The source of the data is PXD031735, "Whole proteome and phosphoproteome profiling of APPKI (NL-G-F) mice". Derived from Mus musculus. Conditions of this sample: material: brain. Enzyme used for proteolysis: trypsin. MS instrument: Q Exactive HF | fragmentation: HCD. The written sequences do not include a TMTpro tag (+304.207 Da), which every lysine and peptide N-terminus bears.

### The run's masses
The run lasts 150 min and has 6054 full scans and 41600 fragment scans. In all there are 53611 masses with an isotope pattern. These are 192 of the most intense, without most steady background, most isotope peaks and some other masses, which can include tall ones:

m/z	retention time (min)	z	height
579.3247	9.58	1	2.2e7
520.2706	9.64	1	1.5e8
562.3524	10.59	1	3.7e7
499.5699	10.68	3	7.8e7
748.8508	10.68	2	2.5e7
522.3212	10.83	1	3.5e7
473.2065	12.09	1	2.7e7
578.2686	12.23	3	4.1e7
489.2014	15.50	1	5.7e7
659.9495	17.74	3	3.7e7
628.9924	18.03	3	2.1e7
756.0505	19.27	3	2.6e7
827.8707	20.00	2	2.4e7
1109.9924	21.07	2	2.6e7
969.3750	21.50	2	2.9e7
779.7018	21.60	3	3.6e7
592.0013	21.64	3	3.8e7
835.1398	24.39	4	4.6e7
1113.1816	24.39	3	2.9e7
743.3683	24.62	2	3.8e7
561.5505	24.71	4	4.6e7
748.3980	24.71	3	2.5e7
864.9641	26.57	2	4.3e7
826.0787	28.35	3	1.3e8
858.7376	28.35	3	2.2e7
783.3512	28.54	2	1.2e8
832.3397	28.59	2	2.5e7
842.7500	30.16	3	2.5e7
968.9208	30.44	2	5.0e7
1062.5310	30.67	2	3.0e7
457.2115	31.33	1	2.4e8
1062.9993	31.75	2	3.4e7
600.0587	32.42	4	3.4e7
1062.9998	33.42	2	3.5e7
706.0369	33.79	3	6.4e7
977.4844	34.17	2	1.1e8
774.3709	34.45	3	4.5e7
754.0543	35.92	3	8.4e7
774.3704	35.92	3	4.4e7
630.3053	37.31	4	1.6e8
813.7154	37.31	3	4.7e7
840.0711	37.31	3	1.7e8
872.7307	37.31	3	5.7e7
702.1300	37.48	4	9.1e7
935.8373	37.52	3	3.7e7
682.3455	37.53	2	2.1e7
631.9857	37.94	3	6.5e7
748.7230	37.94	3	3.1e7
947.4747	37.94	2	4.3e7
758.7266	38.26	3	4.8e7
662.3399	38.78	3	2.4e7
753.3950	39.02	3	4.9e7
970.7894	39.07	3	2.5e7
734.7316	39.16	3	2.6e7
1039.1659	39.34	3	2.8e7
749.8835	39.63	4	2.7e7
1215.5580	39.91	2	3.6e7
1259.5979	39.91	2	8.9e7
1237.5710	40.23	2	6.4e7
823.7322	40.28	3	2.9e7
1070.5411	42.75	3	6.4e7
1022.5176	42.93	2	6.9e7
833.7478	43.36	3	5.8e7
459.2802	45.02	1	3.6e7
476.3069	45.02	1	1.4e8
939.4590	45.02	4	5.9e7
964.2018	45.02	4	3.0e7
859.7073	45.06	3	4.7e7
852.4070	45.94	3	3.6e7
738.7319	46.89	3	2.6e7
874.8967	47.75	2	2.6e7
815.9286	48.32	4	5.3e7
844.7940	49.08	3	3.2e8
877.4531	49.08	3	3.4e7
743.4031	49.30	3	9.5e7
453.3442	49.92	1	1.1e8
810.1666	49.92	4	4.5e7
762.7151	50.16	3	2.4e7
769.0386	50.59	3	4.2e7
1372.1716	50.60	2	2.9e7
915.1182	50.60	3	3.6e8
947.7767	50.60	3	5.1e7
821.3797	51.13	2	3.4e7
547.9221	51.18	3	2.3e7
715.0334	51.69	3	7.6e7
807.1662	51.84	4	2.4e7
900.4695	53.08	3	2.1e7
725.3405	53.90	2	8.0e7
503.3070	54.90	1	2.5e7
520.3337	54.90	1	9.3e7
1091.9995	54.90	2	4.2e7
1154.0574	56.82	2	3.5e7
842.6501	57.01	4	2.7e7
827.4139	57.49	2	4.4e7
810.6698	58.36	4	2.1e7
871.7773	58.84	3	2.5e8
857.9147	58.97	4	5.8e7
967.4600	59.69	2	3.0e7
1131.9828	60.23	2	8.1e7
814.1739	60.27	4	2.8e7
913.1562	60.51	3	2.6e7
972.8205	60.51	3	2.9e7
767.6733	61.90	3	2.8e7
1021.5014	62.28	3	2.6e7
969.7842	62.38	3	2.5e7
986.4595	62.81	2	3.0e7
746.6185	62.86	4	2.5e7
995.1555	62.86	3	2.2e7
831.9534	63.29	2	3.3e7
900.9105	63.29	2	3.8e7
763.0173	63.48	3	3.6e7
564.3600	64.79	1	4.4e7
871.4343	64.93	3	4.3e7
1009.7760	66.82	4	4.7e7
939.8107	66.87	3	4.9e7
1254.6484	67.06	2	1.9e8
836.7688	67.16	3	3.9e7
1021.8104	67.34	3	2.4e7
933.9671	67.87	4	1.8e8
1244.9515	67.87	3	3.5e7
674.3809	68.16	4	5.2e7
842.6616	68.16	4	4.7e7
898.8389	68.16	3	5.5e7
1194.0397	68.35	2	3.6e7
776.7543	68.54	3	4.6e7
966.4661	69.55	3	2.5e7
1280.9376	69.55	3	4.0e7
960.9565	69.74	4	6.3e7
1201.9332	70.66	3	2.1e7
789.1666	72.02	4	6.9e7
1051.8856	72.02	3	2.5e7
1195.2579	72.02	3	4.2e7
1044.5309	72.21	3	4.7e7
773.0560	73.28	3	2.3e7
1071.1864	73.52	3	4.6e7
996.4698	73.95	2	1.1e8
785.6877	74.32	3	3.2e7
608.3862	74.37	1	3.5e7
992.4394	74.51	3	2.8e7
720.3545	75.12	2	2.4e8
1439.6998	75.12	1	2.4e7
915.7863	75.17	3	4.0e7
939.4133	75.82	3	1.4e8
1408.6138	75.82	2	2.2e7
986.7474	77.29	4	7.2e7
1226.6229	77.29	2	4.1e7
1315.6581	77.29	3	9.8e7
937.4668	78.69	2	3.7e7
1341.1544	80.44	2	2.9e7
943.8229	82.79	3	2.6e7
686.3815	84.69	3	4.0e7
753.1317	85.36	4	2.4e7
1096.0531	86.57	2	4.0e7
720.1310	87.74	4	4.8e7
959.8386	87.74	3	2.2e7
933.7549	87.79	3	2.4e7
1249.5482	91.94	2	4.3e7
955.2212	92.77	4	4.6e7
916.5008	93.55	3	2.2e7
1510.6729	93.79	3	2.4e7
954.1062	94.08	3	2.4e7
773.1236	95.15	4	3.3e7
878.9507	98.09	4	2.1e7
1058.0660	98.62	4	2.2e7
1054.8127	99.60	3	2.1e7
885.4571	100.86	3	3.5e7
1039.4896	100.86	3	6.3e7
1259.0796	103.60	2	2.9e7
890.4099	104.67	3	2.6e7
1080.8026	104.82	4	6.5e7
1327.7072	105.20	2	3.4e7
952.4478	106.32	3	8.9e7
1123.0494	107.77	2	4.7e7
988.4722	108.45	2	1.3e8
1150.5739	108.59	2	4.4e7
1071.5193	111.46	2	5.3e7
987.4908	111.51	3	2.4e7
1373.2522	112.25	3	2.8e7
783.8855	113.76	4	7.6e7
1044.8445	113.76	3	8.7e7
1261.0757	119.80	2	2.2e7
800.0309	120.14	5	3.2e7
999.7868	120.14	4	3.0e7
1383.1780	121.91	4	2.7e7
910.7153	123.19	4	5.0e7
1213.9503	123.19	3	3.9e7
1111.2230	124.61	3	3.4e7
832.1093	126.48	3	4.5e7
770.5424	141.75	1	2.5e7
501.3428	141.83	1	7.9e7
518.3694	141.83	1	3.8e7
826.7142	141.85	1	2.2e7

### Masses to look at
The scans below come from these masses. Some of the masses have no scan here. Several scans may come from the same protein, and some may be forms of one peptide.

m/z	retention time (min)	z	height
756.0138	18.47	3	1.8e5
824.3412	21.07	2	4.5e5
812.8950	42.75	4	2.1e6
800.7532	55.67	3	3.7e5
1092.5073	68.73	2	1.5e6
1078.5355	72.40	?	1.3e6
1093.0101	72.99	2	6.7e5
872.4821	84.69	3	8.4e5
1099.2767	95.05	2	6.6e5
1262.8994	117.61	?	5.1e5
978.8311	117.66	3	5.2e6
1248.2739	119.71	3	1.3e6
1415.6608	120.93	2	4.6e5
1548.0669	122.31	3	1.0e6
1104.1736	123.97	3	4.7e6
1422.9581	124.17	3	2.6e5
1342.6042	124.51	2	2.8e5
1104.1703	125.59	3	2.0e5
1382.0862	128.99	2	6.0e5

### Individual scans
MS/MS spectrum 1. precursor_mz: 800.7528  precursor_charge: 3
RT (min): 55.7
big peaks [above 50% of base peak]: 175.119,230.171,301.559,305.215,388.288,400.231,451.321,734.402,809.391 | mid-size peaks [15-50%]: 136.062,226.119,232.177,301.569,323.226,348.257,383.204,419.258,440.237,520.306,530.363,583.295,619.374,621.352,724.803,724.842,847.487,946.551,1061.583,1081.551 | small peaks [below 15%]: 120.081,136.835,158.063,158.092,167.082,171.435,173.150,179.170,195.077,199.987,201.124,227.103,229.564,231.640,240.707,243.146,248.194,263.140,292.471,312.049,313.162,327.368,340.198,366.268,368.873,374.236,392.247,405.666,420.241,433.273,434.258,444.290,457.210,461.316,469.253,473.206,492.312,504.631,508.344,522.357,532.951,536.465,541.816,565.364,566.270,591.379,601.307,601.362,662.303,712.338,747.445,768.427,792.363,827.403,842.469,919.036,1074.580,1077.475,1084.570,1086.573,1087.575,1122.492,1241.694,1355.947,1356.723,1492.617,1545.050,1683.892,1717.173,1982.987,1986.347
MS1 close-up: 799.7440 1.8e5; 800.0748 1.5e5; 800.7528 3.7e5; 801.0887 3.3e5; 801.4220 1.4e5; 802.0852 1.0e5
Peptide call: NTVDIVDKPENS[+79.9663]PQR, probability 99%
Source protein: PHD finger protein 3 (Phf3, B2RQG2)
Marked peaks:
y(1)-NH3 158.092
y(1) 175.119
tag ion 305.215
y(3)-NH3 383.204
y(3) 400.231
b(1) 419.258
y(4)-H3PO4 469.253
a(2) 492.312
b(2) 520.306
y(5)-H3PO4 583.295
a(3) 591.379
b(3)-H2O 601.362
b(3) 619.374
y(8)-H3PO4^2 621.352
y(6)-H3PO4 712.338
b(4) 734.402
b(8)^2 747.445
y(7)-H3PO4 809.391
b(5) 847.487
b(6) 946.551
b(7) 1061.583
y(8)-H3PO4 1241.694
y(9)-H3PO4 1356.723
y(12)-H3PO4 1683.892

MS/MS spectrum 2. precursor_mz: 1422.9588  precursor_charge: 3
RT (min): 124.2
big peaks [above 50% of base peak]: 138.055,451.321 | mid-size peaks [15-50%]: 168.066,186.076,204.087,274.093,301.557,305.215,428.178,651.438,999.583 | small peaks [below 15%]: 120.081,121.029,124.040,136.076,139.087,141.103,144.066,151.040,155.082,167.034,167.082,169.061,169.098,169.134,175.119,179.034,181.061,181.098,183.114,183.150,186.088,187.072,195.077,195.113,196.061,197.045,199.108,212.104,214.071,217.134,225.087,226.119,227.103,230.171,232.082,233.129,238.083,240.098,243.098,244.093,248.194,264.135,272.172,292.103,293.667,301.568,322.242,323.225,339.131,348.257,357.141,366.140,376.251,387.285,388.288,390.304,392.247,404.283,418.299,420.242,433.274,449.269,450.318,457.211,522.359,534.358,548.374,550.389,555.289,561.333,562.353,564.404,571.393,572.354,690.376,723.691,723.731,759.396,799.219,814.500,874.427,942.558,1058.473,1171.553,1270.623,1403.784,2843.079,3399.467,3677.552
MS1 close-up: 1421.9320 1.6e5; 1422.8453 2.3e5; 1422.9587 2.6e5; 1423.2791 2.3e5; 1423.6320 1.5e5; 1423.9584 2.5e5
Peptide call: QQES[+79.9663]DDS[+79.9663]LVDYGEGGEGQFNEDGSFIGQYTVK, probability 45%; else QQES[+79.9663]DDSLVDY[+79.9663]GEGGEGQFNEDGSFIGQYTVK, probability 15%; else QQESDDS[+79.9663]LVDY[+79.9663]GEGGEGQFNEDGSFIGQYTVK, probability 15%; else QQES[+79.9663]DDSLVDYGEGGEGQFNEDGS[+79.9663]FIGQYTVK, probability 5%
Positional isomers that this scan does not fully resolve.
Source protein: Neurofascin (Nfasc, Q810U3)
Marked peaks under the best match:
immonium F 120.081
immonium Y 136.076
int. GEG 244.093
tag ion 305.215
b(1) 433.274
y(1) 451.321
y(2) 550.389
b(2) 561.333
y(3) 651.438
b(3) 690.376
b(4)-H3PO4 759.396
y(4) 814.500
b(5)-H3PO4 874.427
y(5) 942.558
y(6) 999.583
y(10) 1403.784

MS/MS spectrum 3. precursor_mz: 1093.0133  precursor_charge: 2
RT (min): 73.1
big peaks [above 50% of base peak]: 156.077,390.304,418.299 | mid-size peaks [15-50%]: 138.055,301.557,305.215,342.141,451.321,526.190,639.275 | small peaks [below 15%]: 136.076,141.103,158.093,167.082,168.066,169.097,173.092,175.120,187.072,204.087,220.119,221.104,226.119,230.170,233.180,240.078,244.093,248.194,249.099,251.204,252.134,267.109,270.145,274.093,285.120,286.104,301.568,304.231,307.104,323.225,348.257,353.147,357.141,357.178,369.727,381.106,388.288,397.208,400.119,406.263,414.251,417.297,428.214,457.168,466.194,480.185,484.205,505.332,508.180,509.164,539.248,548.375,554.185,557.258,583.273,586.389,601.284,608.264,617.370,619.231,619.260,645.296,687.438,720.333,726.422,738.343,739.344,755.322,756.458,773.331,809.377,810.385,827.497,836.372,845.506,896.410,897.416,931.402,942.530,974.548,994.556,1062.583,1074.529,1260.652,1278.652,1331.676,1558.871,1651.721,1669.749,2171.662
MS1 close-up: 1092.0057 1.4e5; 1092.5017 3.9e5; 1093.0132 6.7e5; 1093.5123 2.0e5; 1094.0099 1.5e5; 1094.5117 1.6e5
Peptide call: LPATSAESESAVIS[+79.9663]DGEH picked at isotope +1, probability 95%
Source protein: Hydroxymethylglutaryl-coenzyme A synthase C-terminal domain-containing protein (Hmgcs1, Q3UJQ2)
Marked peaks:
int. PA-CO 141.103
y(1) 156.077
int. PA 169.097
int. AT 173.092
int. GE 187.072
int. PAT-H2O 252.134
y(2)-H2O 267.109
int. PAT 270.145
y(2) 285.120
tag ion 305.215
y(3) 342.141
int. PATS 357.178
a(1) 390.304
b(1) 418.299
int. PATSA 428.214
y(4) 457.168
y(5)-H3PO4 526.190
int. PATSAE 557.258
b(3) 586.389
y(6)-H3PO4 639.275
b(4) 687.438
y(7)-H3PO4 738.343
y(7)-H3PO4 M+1 739.344
b(5)-H2O 756.458
y(8)-H3PO4 809.377
y(8)-H3PO4 M+1 810.385
b(6)-H2O 827.497
b(6) 845.506
y(9)-H3PO4 896.410
y(9)-H3PO4 M+1 897.416
b(7) 974.548

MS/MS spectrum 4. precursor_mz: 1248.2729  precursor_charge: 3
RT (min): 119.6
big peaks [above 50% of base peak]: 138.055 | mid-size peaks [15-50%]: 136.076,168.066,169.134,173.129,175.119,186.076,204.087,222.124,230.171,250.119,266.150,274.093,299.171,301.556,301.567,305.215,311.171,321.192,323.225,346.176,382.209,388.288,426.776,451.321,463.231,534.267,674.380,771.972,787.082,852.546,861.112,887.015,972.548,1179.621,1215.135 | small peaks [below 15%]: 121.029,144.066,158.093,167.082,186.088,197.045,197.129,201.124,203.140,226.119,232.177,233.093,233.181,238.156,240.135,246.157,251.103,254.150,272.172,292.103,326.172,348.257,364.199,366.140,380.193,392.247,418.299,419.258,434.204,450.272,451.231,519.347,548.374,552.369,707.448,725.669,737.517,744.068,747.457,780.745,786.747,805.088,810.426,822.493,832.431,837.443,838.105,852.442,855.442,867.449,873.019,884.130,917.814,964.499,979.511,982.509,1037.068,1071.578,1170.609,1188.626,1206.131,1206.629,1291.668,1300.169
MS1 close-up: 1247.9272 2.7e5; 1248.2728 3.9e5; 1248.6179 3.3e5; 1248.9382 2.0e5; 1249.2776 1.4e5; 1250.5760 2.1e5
Peptide call: KDKEETEGNES[+79.9663]SEATS[+79.9663]PVNAIYSLA picked at isotope +1, probability 65%; else KDKEETEGNESS[+79.9663]EATS[+79.9663]PVNAIYSLA picked at isotope +1, probability 10%; else KDKEETEGNES[+79.9663]SEAT[+79.9663]SPVNAIYSLA picked at isotope +1, probability 5%
Positional isomers that this scan does not fully resolve.
Source protein: Neurofascin (Nfasc, Q810U3), if the peptide is right
Marked peaks under the best match:
immonium Y 136.076
y(2) 203.140
tag ion 305.215
b(2)^2 426.776
b(4)^2 707.448
b(1) 737.517
b(5)^2 771.972
b(6)^2 822.493
b(2) 852.546
b(7)^2 887.015
b(9)^2 972.548
b(10)^2 1037.068
b(11)-H3PO4^2 1071.578
b(13)-H3PO4^2 1179.621
y(12)-H3PO4 1188.626
b(14)-H3PO4^2 1215.135

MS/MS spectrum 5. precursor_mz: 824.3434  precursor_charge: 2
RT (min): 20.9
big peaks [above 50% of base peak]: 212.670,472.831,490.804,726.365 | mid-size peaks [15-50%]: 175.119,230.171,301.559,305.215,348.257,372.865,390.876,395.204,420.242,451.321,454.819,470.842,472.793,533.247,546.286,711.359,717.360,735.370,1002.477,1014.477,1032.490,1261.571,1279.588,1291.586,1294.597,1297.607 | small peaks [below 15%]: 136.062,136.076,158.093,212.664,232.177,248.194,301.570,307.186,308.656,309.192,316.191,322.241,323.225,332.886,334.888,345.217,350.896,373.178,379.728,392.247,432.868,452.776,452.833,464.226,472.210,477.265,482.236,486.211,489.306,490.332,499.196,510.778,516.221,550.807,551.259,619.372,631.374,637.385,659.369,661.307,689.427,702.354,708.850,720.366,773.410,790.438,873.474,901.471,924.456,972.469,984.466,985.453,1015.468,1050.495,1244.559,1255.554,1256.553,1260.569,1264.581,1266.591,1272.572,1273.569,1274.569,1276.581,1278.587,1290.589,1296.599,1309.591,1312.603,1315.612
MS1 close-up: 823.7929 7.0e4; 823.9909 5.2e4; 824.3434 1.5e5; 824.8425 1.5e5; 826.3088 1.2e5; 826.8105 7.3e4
Peptide call: DGS[+79.9663]LNQS[+79.9663]SGYR, probability 55%; else DGS[+79.9663]LNQSS[+79.9663]GYR, probability 35%
Positional isomers that this scan does not fully resolve.
Source protein: Tyrosine-protein kinase Fyn (Fyn, P39688)
Marked peaks under the best match:
immonium Y 136.076
y(1)-NH3 158.093
y(1) 175.119
tag ion 305.215
a(1) 392.247
y(3) 395.204
b(1) 420.242
y(4)-H2O 464.226
b(2) 477.265
y(4) 482.236
b(3)-H3PO4 546.286
y(5)-H3PO4 551.259
b(4)-H3PO4 659.369
b(5)-H3PO4 773.410
b(6)-H3PO4 901.471

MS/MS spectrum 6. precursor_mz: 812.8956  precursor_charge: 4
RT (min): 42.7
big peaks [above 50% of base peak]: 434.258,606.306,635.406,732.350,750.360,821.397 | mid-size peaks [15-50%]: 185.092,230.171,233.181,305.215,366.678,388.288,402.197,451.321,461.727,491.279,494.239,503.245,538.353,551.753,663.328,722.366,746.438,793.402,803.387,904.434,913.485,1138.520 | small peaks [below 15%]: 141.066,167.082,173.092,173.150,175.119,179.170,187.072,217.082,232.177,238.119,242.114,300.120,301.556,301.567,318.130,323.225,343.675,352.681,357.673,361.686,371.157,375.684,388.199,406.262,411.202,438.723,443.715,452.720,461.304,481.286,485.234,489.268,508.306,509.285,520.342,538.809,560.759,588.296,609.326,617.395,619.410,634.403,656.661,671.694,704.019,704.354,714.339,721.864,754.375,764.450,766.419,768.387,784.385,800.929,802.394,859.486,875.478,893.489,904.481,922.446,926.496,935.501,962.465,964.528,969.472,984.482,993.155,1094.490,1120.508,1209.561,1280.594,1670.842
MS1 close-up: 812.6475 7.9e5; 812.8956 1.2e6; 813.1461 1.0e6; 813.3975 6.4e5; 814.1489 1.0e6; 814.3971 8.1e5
Peptide call: EGSDQTT[+79.9663]SIESKYMWT[+79.9663]PSK picked at isotope +1, probability 30%; else EGSDQTTS[+79.9663]IESKYMWT[+79.9663]PSK picked at isotope +1, probability 25%; else EGSDQTT[+79.9663]SIES[+79.9663]KYMWTPSK picked at isotope +1, probability 10%; else EGSDQTTS[+79.9663]IES[+79.9663]KYMWTPSK picked at isotope +1, probability 5%
Positional isomers that this scan does not fully resolve.
Source protein: PHD finger protein 3 (Phf3, B2RQG2), if the peptide is right
Marked peaks under the best match:
tag ion 305.215
a(1) 406.262
b(1) 434.258
y(1) 451.321
b(2) 491.279
y(2)-H2O 520.342
y(2) 538.353
y(3)-H2O 617.395
y(3) 635.406
a(5) 793.402
b(5)-H2O 803.387
b(5) 821.397
y(9)-H3PO4^2 859.486
b(6)-H2O 904.434
b(6) 922.446
y(5)-H2O 984.482

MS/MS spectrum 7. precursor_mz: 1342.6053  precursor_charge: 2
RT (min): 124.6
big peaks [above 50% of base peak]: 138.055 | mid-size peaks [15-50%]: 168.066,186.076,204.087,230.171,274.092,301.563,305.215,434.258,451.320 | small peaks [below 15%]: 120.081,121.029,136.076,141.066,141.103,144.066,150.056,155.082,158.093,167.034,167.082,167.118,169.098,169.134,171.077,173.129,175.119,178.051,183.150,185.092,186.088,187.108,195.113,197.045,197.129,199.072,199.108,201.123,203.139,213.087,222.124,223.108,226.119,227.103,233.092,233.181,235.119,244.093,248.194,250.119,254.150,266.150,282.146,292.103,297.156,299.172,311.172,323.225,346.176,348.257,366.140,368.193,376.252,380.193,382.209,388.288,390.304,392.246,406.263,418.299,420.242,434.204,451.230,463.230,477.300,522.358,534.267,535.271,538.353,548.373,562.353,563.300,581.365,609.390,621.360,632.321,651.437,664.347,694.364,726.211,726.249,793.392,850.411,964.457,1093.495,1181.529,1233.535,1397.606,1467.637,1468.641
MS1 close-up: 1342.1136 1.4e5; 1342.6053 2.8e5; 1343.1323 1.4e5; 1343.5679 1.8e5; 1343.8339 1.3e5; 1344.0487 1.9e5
Peptide call: EETEGNESSEATS[+79.9663]PVNAIYSLA picked at isotope +2, probability 75%; else EETEGNESSEAT[+79.9663]SPVNAIYSLA picked at isotope +2, probability 5%
Positional isomers that this scan does not fully resolve.
Source protein: Neurofascin (Nfasc, Q810U3), if the peptide is right
Marked peaks under the best match:
immonium Y 136.076
y(2) 203.139
tag ion 305.215
a(1) 406.263
b(1) 434.258
b(2) 563.300
b(3) 664.347
b(4) 793.392
b(5) 850.411
b(6) 964.457
b(7) 1093.495
b(11) 1467.637
b(11) M+1 1468.641

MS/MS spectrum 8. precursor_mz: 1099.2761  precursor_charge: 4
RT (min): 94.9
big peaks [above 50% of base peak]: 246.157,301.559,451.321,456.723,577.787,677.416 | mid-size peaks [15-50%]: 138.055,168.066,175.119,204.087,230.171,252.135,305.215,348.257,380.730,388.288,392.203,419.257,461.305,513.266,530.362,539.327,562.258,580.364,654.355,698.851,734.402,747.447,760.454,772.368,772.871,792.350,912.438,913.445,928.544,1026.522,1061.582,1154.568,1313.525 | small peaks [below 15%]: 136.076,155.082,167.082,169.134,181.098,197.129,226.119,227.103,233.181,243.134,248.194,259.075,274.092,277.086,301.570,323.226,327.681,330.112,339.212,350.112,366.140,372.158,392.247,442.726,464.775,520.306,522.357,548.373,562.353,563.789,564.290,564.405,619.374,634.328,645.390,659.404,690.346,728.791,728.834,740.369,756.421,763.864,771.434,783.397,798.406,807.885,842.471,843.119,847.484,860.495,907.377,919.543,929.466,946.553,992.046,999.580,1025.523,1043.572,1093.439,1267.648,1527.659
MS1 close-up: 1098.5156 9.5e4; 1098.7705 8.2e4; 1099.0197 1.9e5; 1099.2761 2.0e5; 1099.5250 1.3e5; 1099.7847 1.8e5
Compared with scan 1, the neutral mass is about 1993.84 Da heavier. Shared peaks include that scan's b(2), b(3), b(4), b(5), b(6), b(7), b(8)^2 and y(1).
Peptide call: NTVDIVDKPENS[+79.9663]PQRNELETLGYGEDTESNDAR, probability 95%
Source protein: PHD finger protein 3 (Phf3, B2RQG2)
Marked peaks:
immonium Y 136.076
y(1) 175.119
y(3)^2 181.098
y(2) 246.157
tag ion 305.215
b(1) 419.257
b(2) 520.306
y(5) 562.258
b(3) 619.374
int. DKP 645.390
int. KPE 659.404
b(4) 734.402
b(8)^2 747.447
y(7) 792.350
b(5) 847.484
b(10)^2 860.495
y(8) 907.377
b(6)-H2O 928.544
b(6) 946.553
b(7)-H2O 1043.572
b(7) 1061.582
y(10) 1093.439
y(12) 1313.525
y(14) 1527.659

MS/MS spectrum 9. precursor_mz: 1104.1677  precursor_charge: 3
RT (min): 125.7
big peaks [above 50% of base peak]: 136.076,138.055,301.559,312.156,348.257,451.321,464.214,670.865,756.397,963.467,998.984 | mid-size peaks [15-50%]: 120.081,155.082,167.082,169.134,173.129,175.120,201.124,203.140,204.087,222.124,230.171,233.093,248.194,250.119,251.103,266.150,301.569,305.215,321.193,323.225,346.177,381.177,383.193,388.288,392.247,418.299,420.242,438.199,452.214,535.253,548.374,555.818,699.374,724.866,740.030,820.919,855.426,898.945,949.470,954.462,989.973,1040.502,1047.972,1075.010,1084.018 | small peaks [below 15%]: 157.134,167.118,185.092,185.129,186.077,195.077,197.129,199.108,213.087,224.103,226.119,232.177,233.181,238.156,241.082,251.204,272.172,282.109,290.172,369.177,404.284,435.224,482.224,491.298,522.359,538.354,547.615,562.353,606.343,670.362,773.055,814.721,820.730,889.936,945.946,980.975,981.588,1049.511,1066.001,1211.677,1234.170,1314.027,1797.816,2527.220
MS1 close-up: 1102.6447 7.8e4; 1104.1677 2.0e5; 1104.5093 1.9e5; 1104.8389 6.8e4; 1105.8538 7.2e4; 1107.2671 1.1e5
Peptide call: DKEETEGNES[+79.9663]SEATS[+79.9663]PVNAIYSLA picked at isotope +1, probability 75%; else DKEETEGNESS[+79.9663]EATS[+79.9663]PVNAIYSLA picked at isotope +1, probability 10%
Positional isomers that this scan does not fully resolve.
Source protein: Neurofascin (Nfasc, Q810U3)
Marked peaks under the best match:
immonium Y 136.076
y(2)-H2O 185.129
y(2) 203.140
y(3) 290.172
tag ion 305.215
a(1) 392.247
b(1) 420.242
y(4)-H2O 435.224
b(3)^2 491.298
b(4)^2 555.818
b(5)^2 606.343
b(6)^2 670.865
b(7)^2 699.374
b(8)^2 756.397
b(9)^2 820.919
b(10)-H3PO4^2 855.426
b(11)-H3PO4^2 898.945
b(12)-H3PO4^2 963.467
b(3) 981.588
b(13)-H3PO4^2 998.984
b(13)^2 1047.972
b(14)-H3PO4^2 1049.511
b(5) 1211.677

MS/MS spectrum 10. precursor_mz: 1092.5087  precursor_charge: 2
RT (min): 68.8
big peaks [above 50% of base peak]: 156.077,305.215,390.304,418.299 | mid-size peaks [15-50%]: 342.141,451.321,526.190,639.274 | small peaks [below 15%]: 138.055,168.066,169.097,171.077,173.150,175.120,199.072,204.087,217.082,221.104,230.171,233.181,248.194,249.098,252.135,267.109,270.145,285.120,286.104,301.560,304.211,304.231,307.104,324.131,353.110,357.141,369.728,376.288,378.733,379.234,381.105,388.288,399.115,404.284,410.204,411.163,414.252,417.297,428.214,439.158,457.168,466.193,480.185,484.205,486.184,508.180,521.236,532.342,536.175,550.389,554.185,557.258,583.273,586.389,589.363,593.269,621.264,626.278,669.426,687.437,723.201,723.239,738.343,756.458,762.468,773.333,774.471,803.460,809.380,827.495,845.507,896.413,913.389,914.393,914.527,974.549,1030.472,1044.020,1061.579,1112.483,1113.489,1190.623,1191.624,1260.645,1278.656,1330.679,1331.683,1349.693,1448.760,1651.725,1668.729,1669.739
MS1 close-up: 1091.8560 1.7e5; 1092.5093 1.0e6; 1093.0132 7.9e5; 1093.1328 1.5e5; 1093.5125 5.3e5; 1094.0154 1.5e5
Peptide call: LPATSAESESAVIS[+79.9663]DGEH, probability 99%
Source protein: Hydroxymethylglutaryl-coenzyme A synthase C-terminal domain-containing protein (Hmgcs1, Q3UJQ2)
Marked peaks:
y(1) 156.077
int. PA 169.097
int. ES-H2O 199.072
int. ES 217.082
int. PAT-H2O 252.135
y(2)-H2O 267.109
int. PAT 270.145
y(2) 285.120
tag ion 305.215
y(3)-H2O 324.131
y(3) 342.141
a(1) 390.304
b(1) 418.299
int. PATSA 428.214
y(4)-H2O 439.158
y(4) 457.168
y(5)-H3PO4 526.190
int. PATSAE 557.258
b(3) 586.389
y(12)-H3PO4^2 621.264
y(6)-H3PO4 639.274
b(4)-H2O 669.426
b(4) 687.437
y(7)-H3PO4 738.343
b(5)-H2O 756.458
b(5) 774.471
y(8)-H3PO4 809.380
b(6)-H2O 827.495
b(6) 845.507
y(9)-H3PO4 896.413
b(7) 974.549
b(8) 1061.579
y(11)-H3PO4 1112.483
b(9) 1190.623
b(9) M+1 1191.624
b(11)-H2O 1330.679
b(11)-H2O M+1 1331.683
y(17)-H3PO4 1668.729

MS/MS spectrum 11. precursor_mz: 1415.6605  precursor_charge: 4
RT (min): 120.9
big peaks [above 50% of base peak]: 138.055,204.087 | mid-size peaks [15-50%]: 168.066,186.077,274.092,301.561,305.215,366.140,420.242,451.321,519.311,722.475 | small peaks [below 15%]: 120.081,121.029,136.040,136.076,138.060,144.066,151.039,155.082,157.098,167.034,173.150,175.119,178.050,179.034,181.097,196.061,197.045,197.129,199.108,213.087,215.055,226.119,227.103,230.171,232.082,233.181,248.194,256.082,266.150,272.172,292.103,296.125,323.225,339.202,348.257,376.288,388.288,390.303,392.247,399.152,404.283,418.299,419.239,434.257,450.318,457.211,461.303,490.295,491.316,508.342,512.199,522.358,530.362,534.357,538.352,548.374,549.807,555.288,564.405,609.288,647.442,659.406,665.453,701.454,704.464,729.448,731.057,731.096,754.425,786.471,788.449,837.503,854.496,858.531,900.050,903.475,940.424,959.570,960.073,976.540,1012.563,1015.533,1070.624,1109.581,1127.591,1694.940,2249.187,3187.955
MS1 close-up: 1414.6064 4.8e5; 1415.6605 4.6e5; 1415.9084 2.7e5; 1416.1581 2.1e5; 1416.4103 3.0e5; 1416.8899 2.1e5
Peptide call: DVPLGPEDPKEEDGS[+79.9663]FDYS[+79.9663]DEDNKPLQGS[+79.9663]QTS[+79.9663]LDGTIK, probability 10%; else DVPLGPEDPKEEDGSFDYS[+79.9663]DEDNKPLQGS[+79.9663]QT[+79.9663]S[+79.9663]LDGTIK, probability 10%; else DVPLGPEDPKEEDGS[+79.9663]FDYSDEDNKPLQGS[+79.9663]QT[+79.9663]S[+79.9663]LDGTIK, probability 10%; else DVPLGPEDPKEEDGS[+79.9663]FDYS[+79.9663]DEDNKPLQGSQT[+79.9663]S[+79.9663]LDGTIK, probability 10%
Positional isomers that this scan does not fully resolve.
Source protein: Neurofascin (Nfasc, Q810U3), if the peptide is right
Marked peaks under the best match:
immonium F 120.081
immonium Y 136.076
tag ion 305.215
int. PLQ 339.202
a(1) 392.247
int. GPED 399.152
b(1) 420.242
y(1) 451.321
a(2) 491.316
b(2) 519.311
y(2) 564.405
int. PLGPED 609.288
y(3)-H2O 647.442
int. PKE 659.406
y(3) 665.453
a(4) 701.454
y(4)-H2O 704.464
y(4) 722.475
b(4) 729.448
b(5) 786.471
int. PKEE 788.449
y(5) 837.503
int. PKEED 903.475
b(7) 1012.563
b(13)^2 1015.533
b(8)-H2O 1109.581
b(8) 1127.591

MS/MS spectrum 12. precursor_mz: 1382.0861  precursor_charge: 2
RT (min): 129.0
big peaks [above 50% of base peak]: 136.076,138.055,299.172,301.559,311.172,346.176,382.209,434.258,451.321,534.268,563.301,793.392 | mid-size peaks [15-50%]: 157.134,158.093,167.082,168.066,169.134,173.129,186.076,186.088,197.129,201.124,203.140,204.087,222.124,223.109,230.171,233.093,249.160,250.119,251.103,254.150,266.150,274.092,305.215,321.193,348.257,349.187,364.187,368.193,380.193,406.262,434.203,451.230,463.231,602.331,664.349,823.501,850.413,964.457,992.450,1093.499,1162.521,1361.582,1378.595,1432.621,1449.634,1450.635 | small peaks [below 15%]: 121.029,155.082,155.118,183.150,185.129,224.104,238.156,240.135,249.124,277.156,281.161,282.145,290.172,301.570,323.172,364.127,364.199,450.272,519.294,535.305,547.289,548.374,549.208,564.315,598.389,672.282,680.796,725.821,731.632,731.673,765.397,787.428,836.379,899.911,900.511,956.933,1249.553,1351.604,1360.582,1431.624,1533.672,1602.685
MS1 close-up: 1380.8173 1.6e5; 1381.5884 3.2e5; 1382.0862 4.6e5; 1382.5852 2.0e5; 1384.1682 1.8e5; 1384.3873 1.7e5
Peptide call: EETEGNES[+79.9663]SEATS[+79.9663]PVNAIYSLA picked at isotope +1, probability 60%; else EETEGNESS[+79.9663]EATS[+79.9663]PVNAIYSLA picked at isotope +1, probability 25%
Positional isomers that this scan does not fully resolve.
Source protein: Neurofascin (Nfasc, Q810U3)
Marked peaks under the best match:
immonium Y 136.076
y(2)-H2O 185.129
y(2) 203.140
y(3) 290.172
int. NAI 299.172
tag ion 305.215
int. PVN 311.172
int. IYS-H2O 346.176
int. S[+79.9663]PV 364.127
int. IYS 364.187
int. PVNA 382.209
a(1) 406.262
b(1) 434.258
a(2) 535.305
b(2) 563.301
b(3) 664.349
a(4) 765.397
b(4) 793.392
b(5) 850.413
b(6) 964.457
b(7) 1093.499
b(8)-H3PO4 1162.521
b(9)-H3PO4 1249.553
b(10)-H3PO4 1378.595
b(11)-H3PO4 1449.634
b(11)-H3PO4 M+1 1450.635

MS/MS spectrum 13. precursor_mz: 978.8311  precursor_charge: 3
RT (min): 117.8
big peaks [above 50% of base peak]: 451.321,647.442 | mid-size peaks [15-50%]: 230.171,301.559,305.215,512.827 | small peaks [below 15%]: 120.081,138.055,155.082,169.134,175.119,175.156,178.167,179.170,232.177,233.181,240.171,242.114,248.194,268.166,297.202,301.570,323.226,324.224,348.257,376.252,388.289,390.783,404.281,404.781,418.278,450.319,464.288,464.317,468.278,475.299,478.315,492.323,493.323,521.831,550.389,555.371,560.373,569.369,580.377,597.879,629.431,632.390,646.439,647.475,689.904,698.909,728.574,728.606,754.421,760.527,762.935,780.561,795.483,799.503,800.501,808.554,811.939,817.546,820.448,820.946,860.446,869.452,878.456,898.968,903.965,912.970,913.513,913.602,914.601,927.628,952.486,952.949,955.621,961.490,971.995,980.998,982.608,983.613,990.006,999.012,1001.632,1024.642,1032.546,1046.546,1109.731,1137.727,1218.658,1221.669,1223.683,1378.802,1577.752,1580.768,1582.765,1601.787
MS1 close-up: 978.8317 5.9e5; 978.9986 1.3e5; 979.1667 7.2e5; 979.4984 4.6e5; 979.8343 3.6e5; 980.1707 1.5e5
Peptide call: AKFS[+79.9663]IGSDEDDS[+79.9663]PGLPVK, probability 98%
Source protein: Anion exchange protein 3 (Slc4a3, P16283)
Marked peaks:
immonium F 120.081
int. PG 155.082
int. PGL 268.166
tag ion 305.215
y(3)^2 324.224
a(1) 348.257
b(1) 376.252
b(2)^2 404.781
y(1) 451.321
int. PGLPV 464.288
b(3)^2 478.315
b(4)-H3PO4^2 512.827
y(2) 550.389
b(5)-H3PO4^2 569.369
int. KF 580.377
b(6)-H3PO4^2 597.879
y(3)-H2O 629.431
y(3) 647.442
b(8)-H3PO4^2 698.909
y(4) 760.527
a(2) 780.561
b(2) 808.554
y(5) 817.546
b(10)-H3PO4^2 820.946
b(11)-H3PO4^2 878.456
y(6) 914.601
a(3) 927.628
b(3) 955.621
y(7)-H3PO4 983.613
b(4)-H3PO4 1024.642
b(5)-H3PO4 1137.727
y(13)-H3PO4 1601.787

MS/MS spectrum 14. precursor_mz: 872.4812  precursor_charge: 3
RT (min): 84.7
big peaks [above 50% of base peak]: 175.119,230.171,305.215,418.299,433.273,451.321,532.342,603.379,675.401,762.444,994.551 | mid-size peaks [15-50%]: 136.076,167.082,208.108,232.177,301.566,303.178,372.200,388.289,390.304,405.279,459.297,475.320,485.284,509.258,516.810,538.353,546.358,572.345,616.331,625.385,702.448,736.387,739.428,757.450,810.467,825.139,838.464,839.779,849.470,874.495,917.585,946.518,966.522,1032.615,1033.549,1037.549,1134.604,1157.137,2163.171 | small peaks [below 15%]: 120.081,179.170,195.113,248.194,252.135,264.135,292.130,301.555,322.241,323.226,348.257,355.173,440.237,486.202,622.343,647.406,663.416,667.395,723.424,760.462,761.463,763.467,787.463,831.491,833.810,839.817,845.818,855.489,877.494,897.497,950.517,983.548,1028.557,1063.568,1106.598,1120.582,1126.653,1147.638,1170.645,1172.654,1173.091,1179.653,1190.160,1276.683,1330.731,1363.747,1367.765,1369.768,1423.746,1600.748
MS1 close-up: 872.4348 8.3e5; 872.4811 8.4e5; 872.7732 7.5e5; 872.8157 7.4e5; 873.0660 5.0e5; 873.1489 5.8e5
Peptide call: LGGPSASLRPLTS[+79.9663]PSANSSK, probability 85%
Source protein: Tether containing UBX domain for GLUT4 (Aspscr1, Q8VBT9)
Marked peaks:
tag ion 305.215
a(1) 390.304
b(1) 418.299
y(1) 451.321
b(2) 475.320
b(3) 532.342
y(2) 538.353
b(9)^2 572.345
y(3) 625.385
y(4) 739.428
b(13)-H3PO4^2 762.444
b(6) 787.463
y(5) 810.467
p-H3PO4^3 839.817
b(7) 874.495
y(6) 897.497
y(7) 994.551
y(8)-H3PO4 1063.568
b(9)-NH3 1126.653

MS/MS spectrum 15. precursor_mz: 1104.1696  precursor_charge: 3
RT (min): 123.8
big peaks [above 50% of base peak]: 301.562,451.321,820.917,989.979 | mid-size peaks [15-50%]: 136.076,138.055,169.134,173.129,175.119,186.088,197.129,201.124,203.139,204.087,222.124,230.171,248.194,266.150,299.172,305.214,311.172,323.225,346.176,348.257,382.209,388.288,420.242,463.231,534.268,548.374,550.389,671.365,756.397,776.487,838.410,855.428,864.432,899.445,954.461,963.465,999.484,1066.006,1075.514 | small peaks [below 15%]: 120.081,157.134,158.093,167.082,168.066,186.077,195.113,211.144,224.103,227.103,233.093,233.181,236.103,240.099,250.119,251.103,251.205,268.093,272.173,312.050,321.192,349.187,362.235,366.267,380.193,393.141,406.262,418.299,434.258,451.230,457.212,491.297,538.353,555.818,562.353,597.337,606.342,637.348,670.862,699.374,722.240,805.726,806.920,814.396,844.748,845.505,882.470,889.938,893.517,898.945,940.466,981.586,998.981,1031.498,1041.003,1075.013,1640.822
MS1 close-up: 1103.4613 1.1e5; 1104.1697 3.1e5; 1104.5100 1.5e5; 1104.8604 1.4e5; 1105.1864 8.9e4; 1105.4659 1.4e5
Peptide call: DKEETEGNESS[+79.9663]EATS[+79.9663]PVNAIYSLA picked at isotope +1, probability 35%; else DKEETEGNES[+79.9663]SEATS[+79.9663]PVNAIYSLA picked at isotope +1, probability 35%; else DKEETEGNESS[+79.9663]EAT[+79.9663]SPVNAIYSLA picked at isotope +1, probability 5%; else DKEETEGNESS[+79.9663]EATSPVNAIYS[+79.9663]LA picked at isotope +1, probability 5%
Positional isomers that this scan does not fully resolve.
Source protein: Neurofascin (Nfasc, Q810U3), if the peptide is right
Marked peaks under the best match:
immonium Y 136.076
y(2) 203.139
int. NAI 299.172
tag ion 305.214
int. PVN 311.172
int. PVNA 382.209
b(1) 420.242
b(3)^2 491.297
b(4)^2 555.818
b(5)-H2O^2 597.337
b(5)^2 606.342
b(6)^2 670.862
b(6)^2 M+1 671.365
b(7)^2 699.374
b(8)^2 756.397
b(9)^2 820.917
b(10)-H2O^2 855.428
b(10)^2 864.432
b(11)-H3PO4^2 898.945
b(11)-H3PO4^2 M+1 899.445
b(12)-H3PO4^2 963.465
b(3) 981.586
b(13)-H3PO4^2 998.981
b(13)-H3PO4^2 M+1 999.484
b(9) 1640.822

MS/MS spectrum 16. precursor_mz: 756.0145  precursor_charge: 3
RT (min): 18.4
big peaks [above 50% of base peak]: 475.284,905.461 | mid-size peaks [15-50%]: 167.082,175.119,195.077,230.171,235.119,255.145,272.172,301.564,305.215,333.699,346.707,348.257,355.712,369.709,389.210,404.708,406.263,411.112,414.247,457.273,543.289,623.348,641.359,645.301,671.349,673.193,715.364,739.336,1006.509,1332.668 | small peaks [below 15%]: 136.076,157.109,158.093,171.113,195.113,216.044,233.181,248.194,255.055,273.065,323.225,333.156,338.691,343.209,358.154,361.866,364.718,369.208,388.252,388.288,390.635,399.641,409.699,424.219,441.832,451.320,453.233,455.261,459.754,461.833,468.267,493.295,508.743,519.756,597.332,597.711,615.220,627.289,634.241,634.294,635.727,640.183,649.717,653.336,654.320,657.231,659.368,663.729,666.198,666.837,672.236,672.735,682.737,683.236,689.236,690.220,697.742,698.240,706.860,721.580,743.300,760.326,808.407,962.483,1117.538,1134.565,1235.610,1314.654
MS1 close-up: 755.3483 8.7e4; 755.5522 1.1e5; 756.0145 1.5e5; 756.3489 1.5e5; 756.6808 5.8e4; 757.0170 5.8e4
Peptide call: TS[+79.9663]PS[+79.9663]PPTQTPHQEAAPR, probability 99%
Source protein: Anion exchange protein 2 (Slc4a2, P13808)
Marked peaks:
y(1)-H2O 157.109
y(1)-NH3 158.093
y(1) 175.119
y(2)-NH3 255.145
y(2) 272.172
tag ion 305.215
y(3) 343.209
y(7)^2 404.708
b(1) 406.263
y(4) 414.247
int. PPTQ 424.219
y(8)^2 453.233
b(2)-H3PO4 475.284
y(5) 543.289
int. PHQEAA 634.294
y(6)-H2O 653.336
y(6)-NH3 654.320
y(12)^2 666.837
y(6) 671.349
y(13)^2 715.364
b(4)-H3PO4 739.336
y(7) 808.407
y(8) 905.461
y(9) 1006.509
y(10)-NH3 1117.538
y(10) 1134.565
y(11) 1235.610
y(12)-H2O 1314.654
y(12) 1332.668

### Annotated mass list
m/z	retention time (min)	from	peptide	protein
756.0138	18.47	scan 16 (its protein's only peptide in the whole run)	TS[+79.9663]PS[+79.9663]PPTQTPHQEAAPR	Slc4a2 (rests on one peptide)
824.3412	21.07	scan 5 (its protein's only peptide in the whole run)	DGS[+79.9663]LNQS[+79.9663]SGYR (site uncertain)	Fyn (rests on one peptide)
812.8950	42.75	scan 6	EGSDQTT[+79.9663]SIESKYMWT[+79.9663]PSK picked at isotope +1 (only a guess)	Phf3, if the peptide is right
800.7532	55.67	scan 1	NTVDIVDKPENS[+79.9663]PQR	Phf3
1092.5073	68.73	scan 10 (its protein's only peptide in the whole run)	LPATSAESESAVIS[+79.9663]DGEH	Hmgcs1 (rests on one peptide)
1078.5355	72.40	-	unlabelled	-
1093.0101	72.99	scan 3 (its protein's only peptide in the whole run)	LPATSAESESAVIS[+79.9663]DGEH picked at isotope +1	Hmgcs1 (rests on one peptide)
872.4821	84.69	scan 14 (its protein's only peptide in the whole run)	LGGPSASLRPLTS[+79.9663]PSANSSK	Aspscr1 (rests on one peptide)
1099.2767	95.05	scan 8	NTVDIVDKPENS[+79.9663]PQRNELETLGYGEDTESNDAR	Phf3
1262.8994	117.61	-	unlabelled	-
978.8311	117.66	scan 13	AKFS[+79.9663]IGSDEDDS[+79.9663]PGLPVK	Slc4a3
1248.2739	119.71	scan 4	KDKEETEGNES[+79.9663]SEATS[+79.9663]PVNAIYSLA picked at isotope +1 (uncertain)	Nfasc, if the peptide is right
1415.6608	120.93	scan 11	DVPLGPEDPKEEDGS[+79.9663]FDYS[+79.9663]DEDNKPLQGS[+79.9663]QTS[+79.9663]LDGTIK (only a guess)	Nfasc, if the peptide is right
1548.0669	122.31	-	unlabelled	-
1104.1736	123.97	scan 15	DKEETEGNESS[+79.9663]EATS[+79.9663]PVNAIYSLA picked at isotope +1 (only a guess)	Nfasc, if the peptide is right
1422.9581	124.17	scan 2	QQES[+79.9663]DDS[+79.9663]LVDYGEGGEGQFNEDGSFIGQYTVK (site uncertain)	Nfasc
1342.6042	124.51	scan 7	EETEGNESSEATS[+79.9663]PVNAIYSLA picked at isotope +2 (uncertain)	Nfasc, if the peptide is right
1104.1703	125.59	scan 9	DKEETEGNES[+79.9663]SEATS[+79.9663]PVNAIYSLA picked at isotope +1 (site uncertain)	Nfasc
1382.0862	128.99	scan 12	EETEGNES[+79.9663]SEATS[+79.9663]PVNAIYSLA picked at isotope +1 (site uncertain)	Nfasc

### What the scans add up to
- Scans 1 and 8: 2 peptides of PHD finger protein 3 (Phf3, B2RQG2). These scans cover residues 366-398 of its 2025 residues. Scan 6 may belong here too.
- Scans 2, 9 and 12: 3 peptides of Neurofascin (Nfasc, Q810U3). These scans cover residues 1184-1215 and 1217-1240 of its 1240 residues. Scans 4, 7, 11 and 15 may belong here too.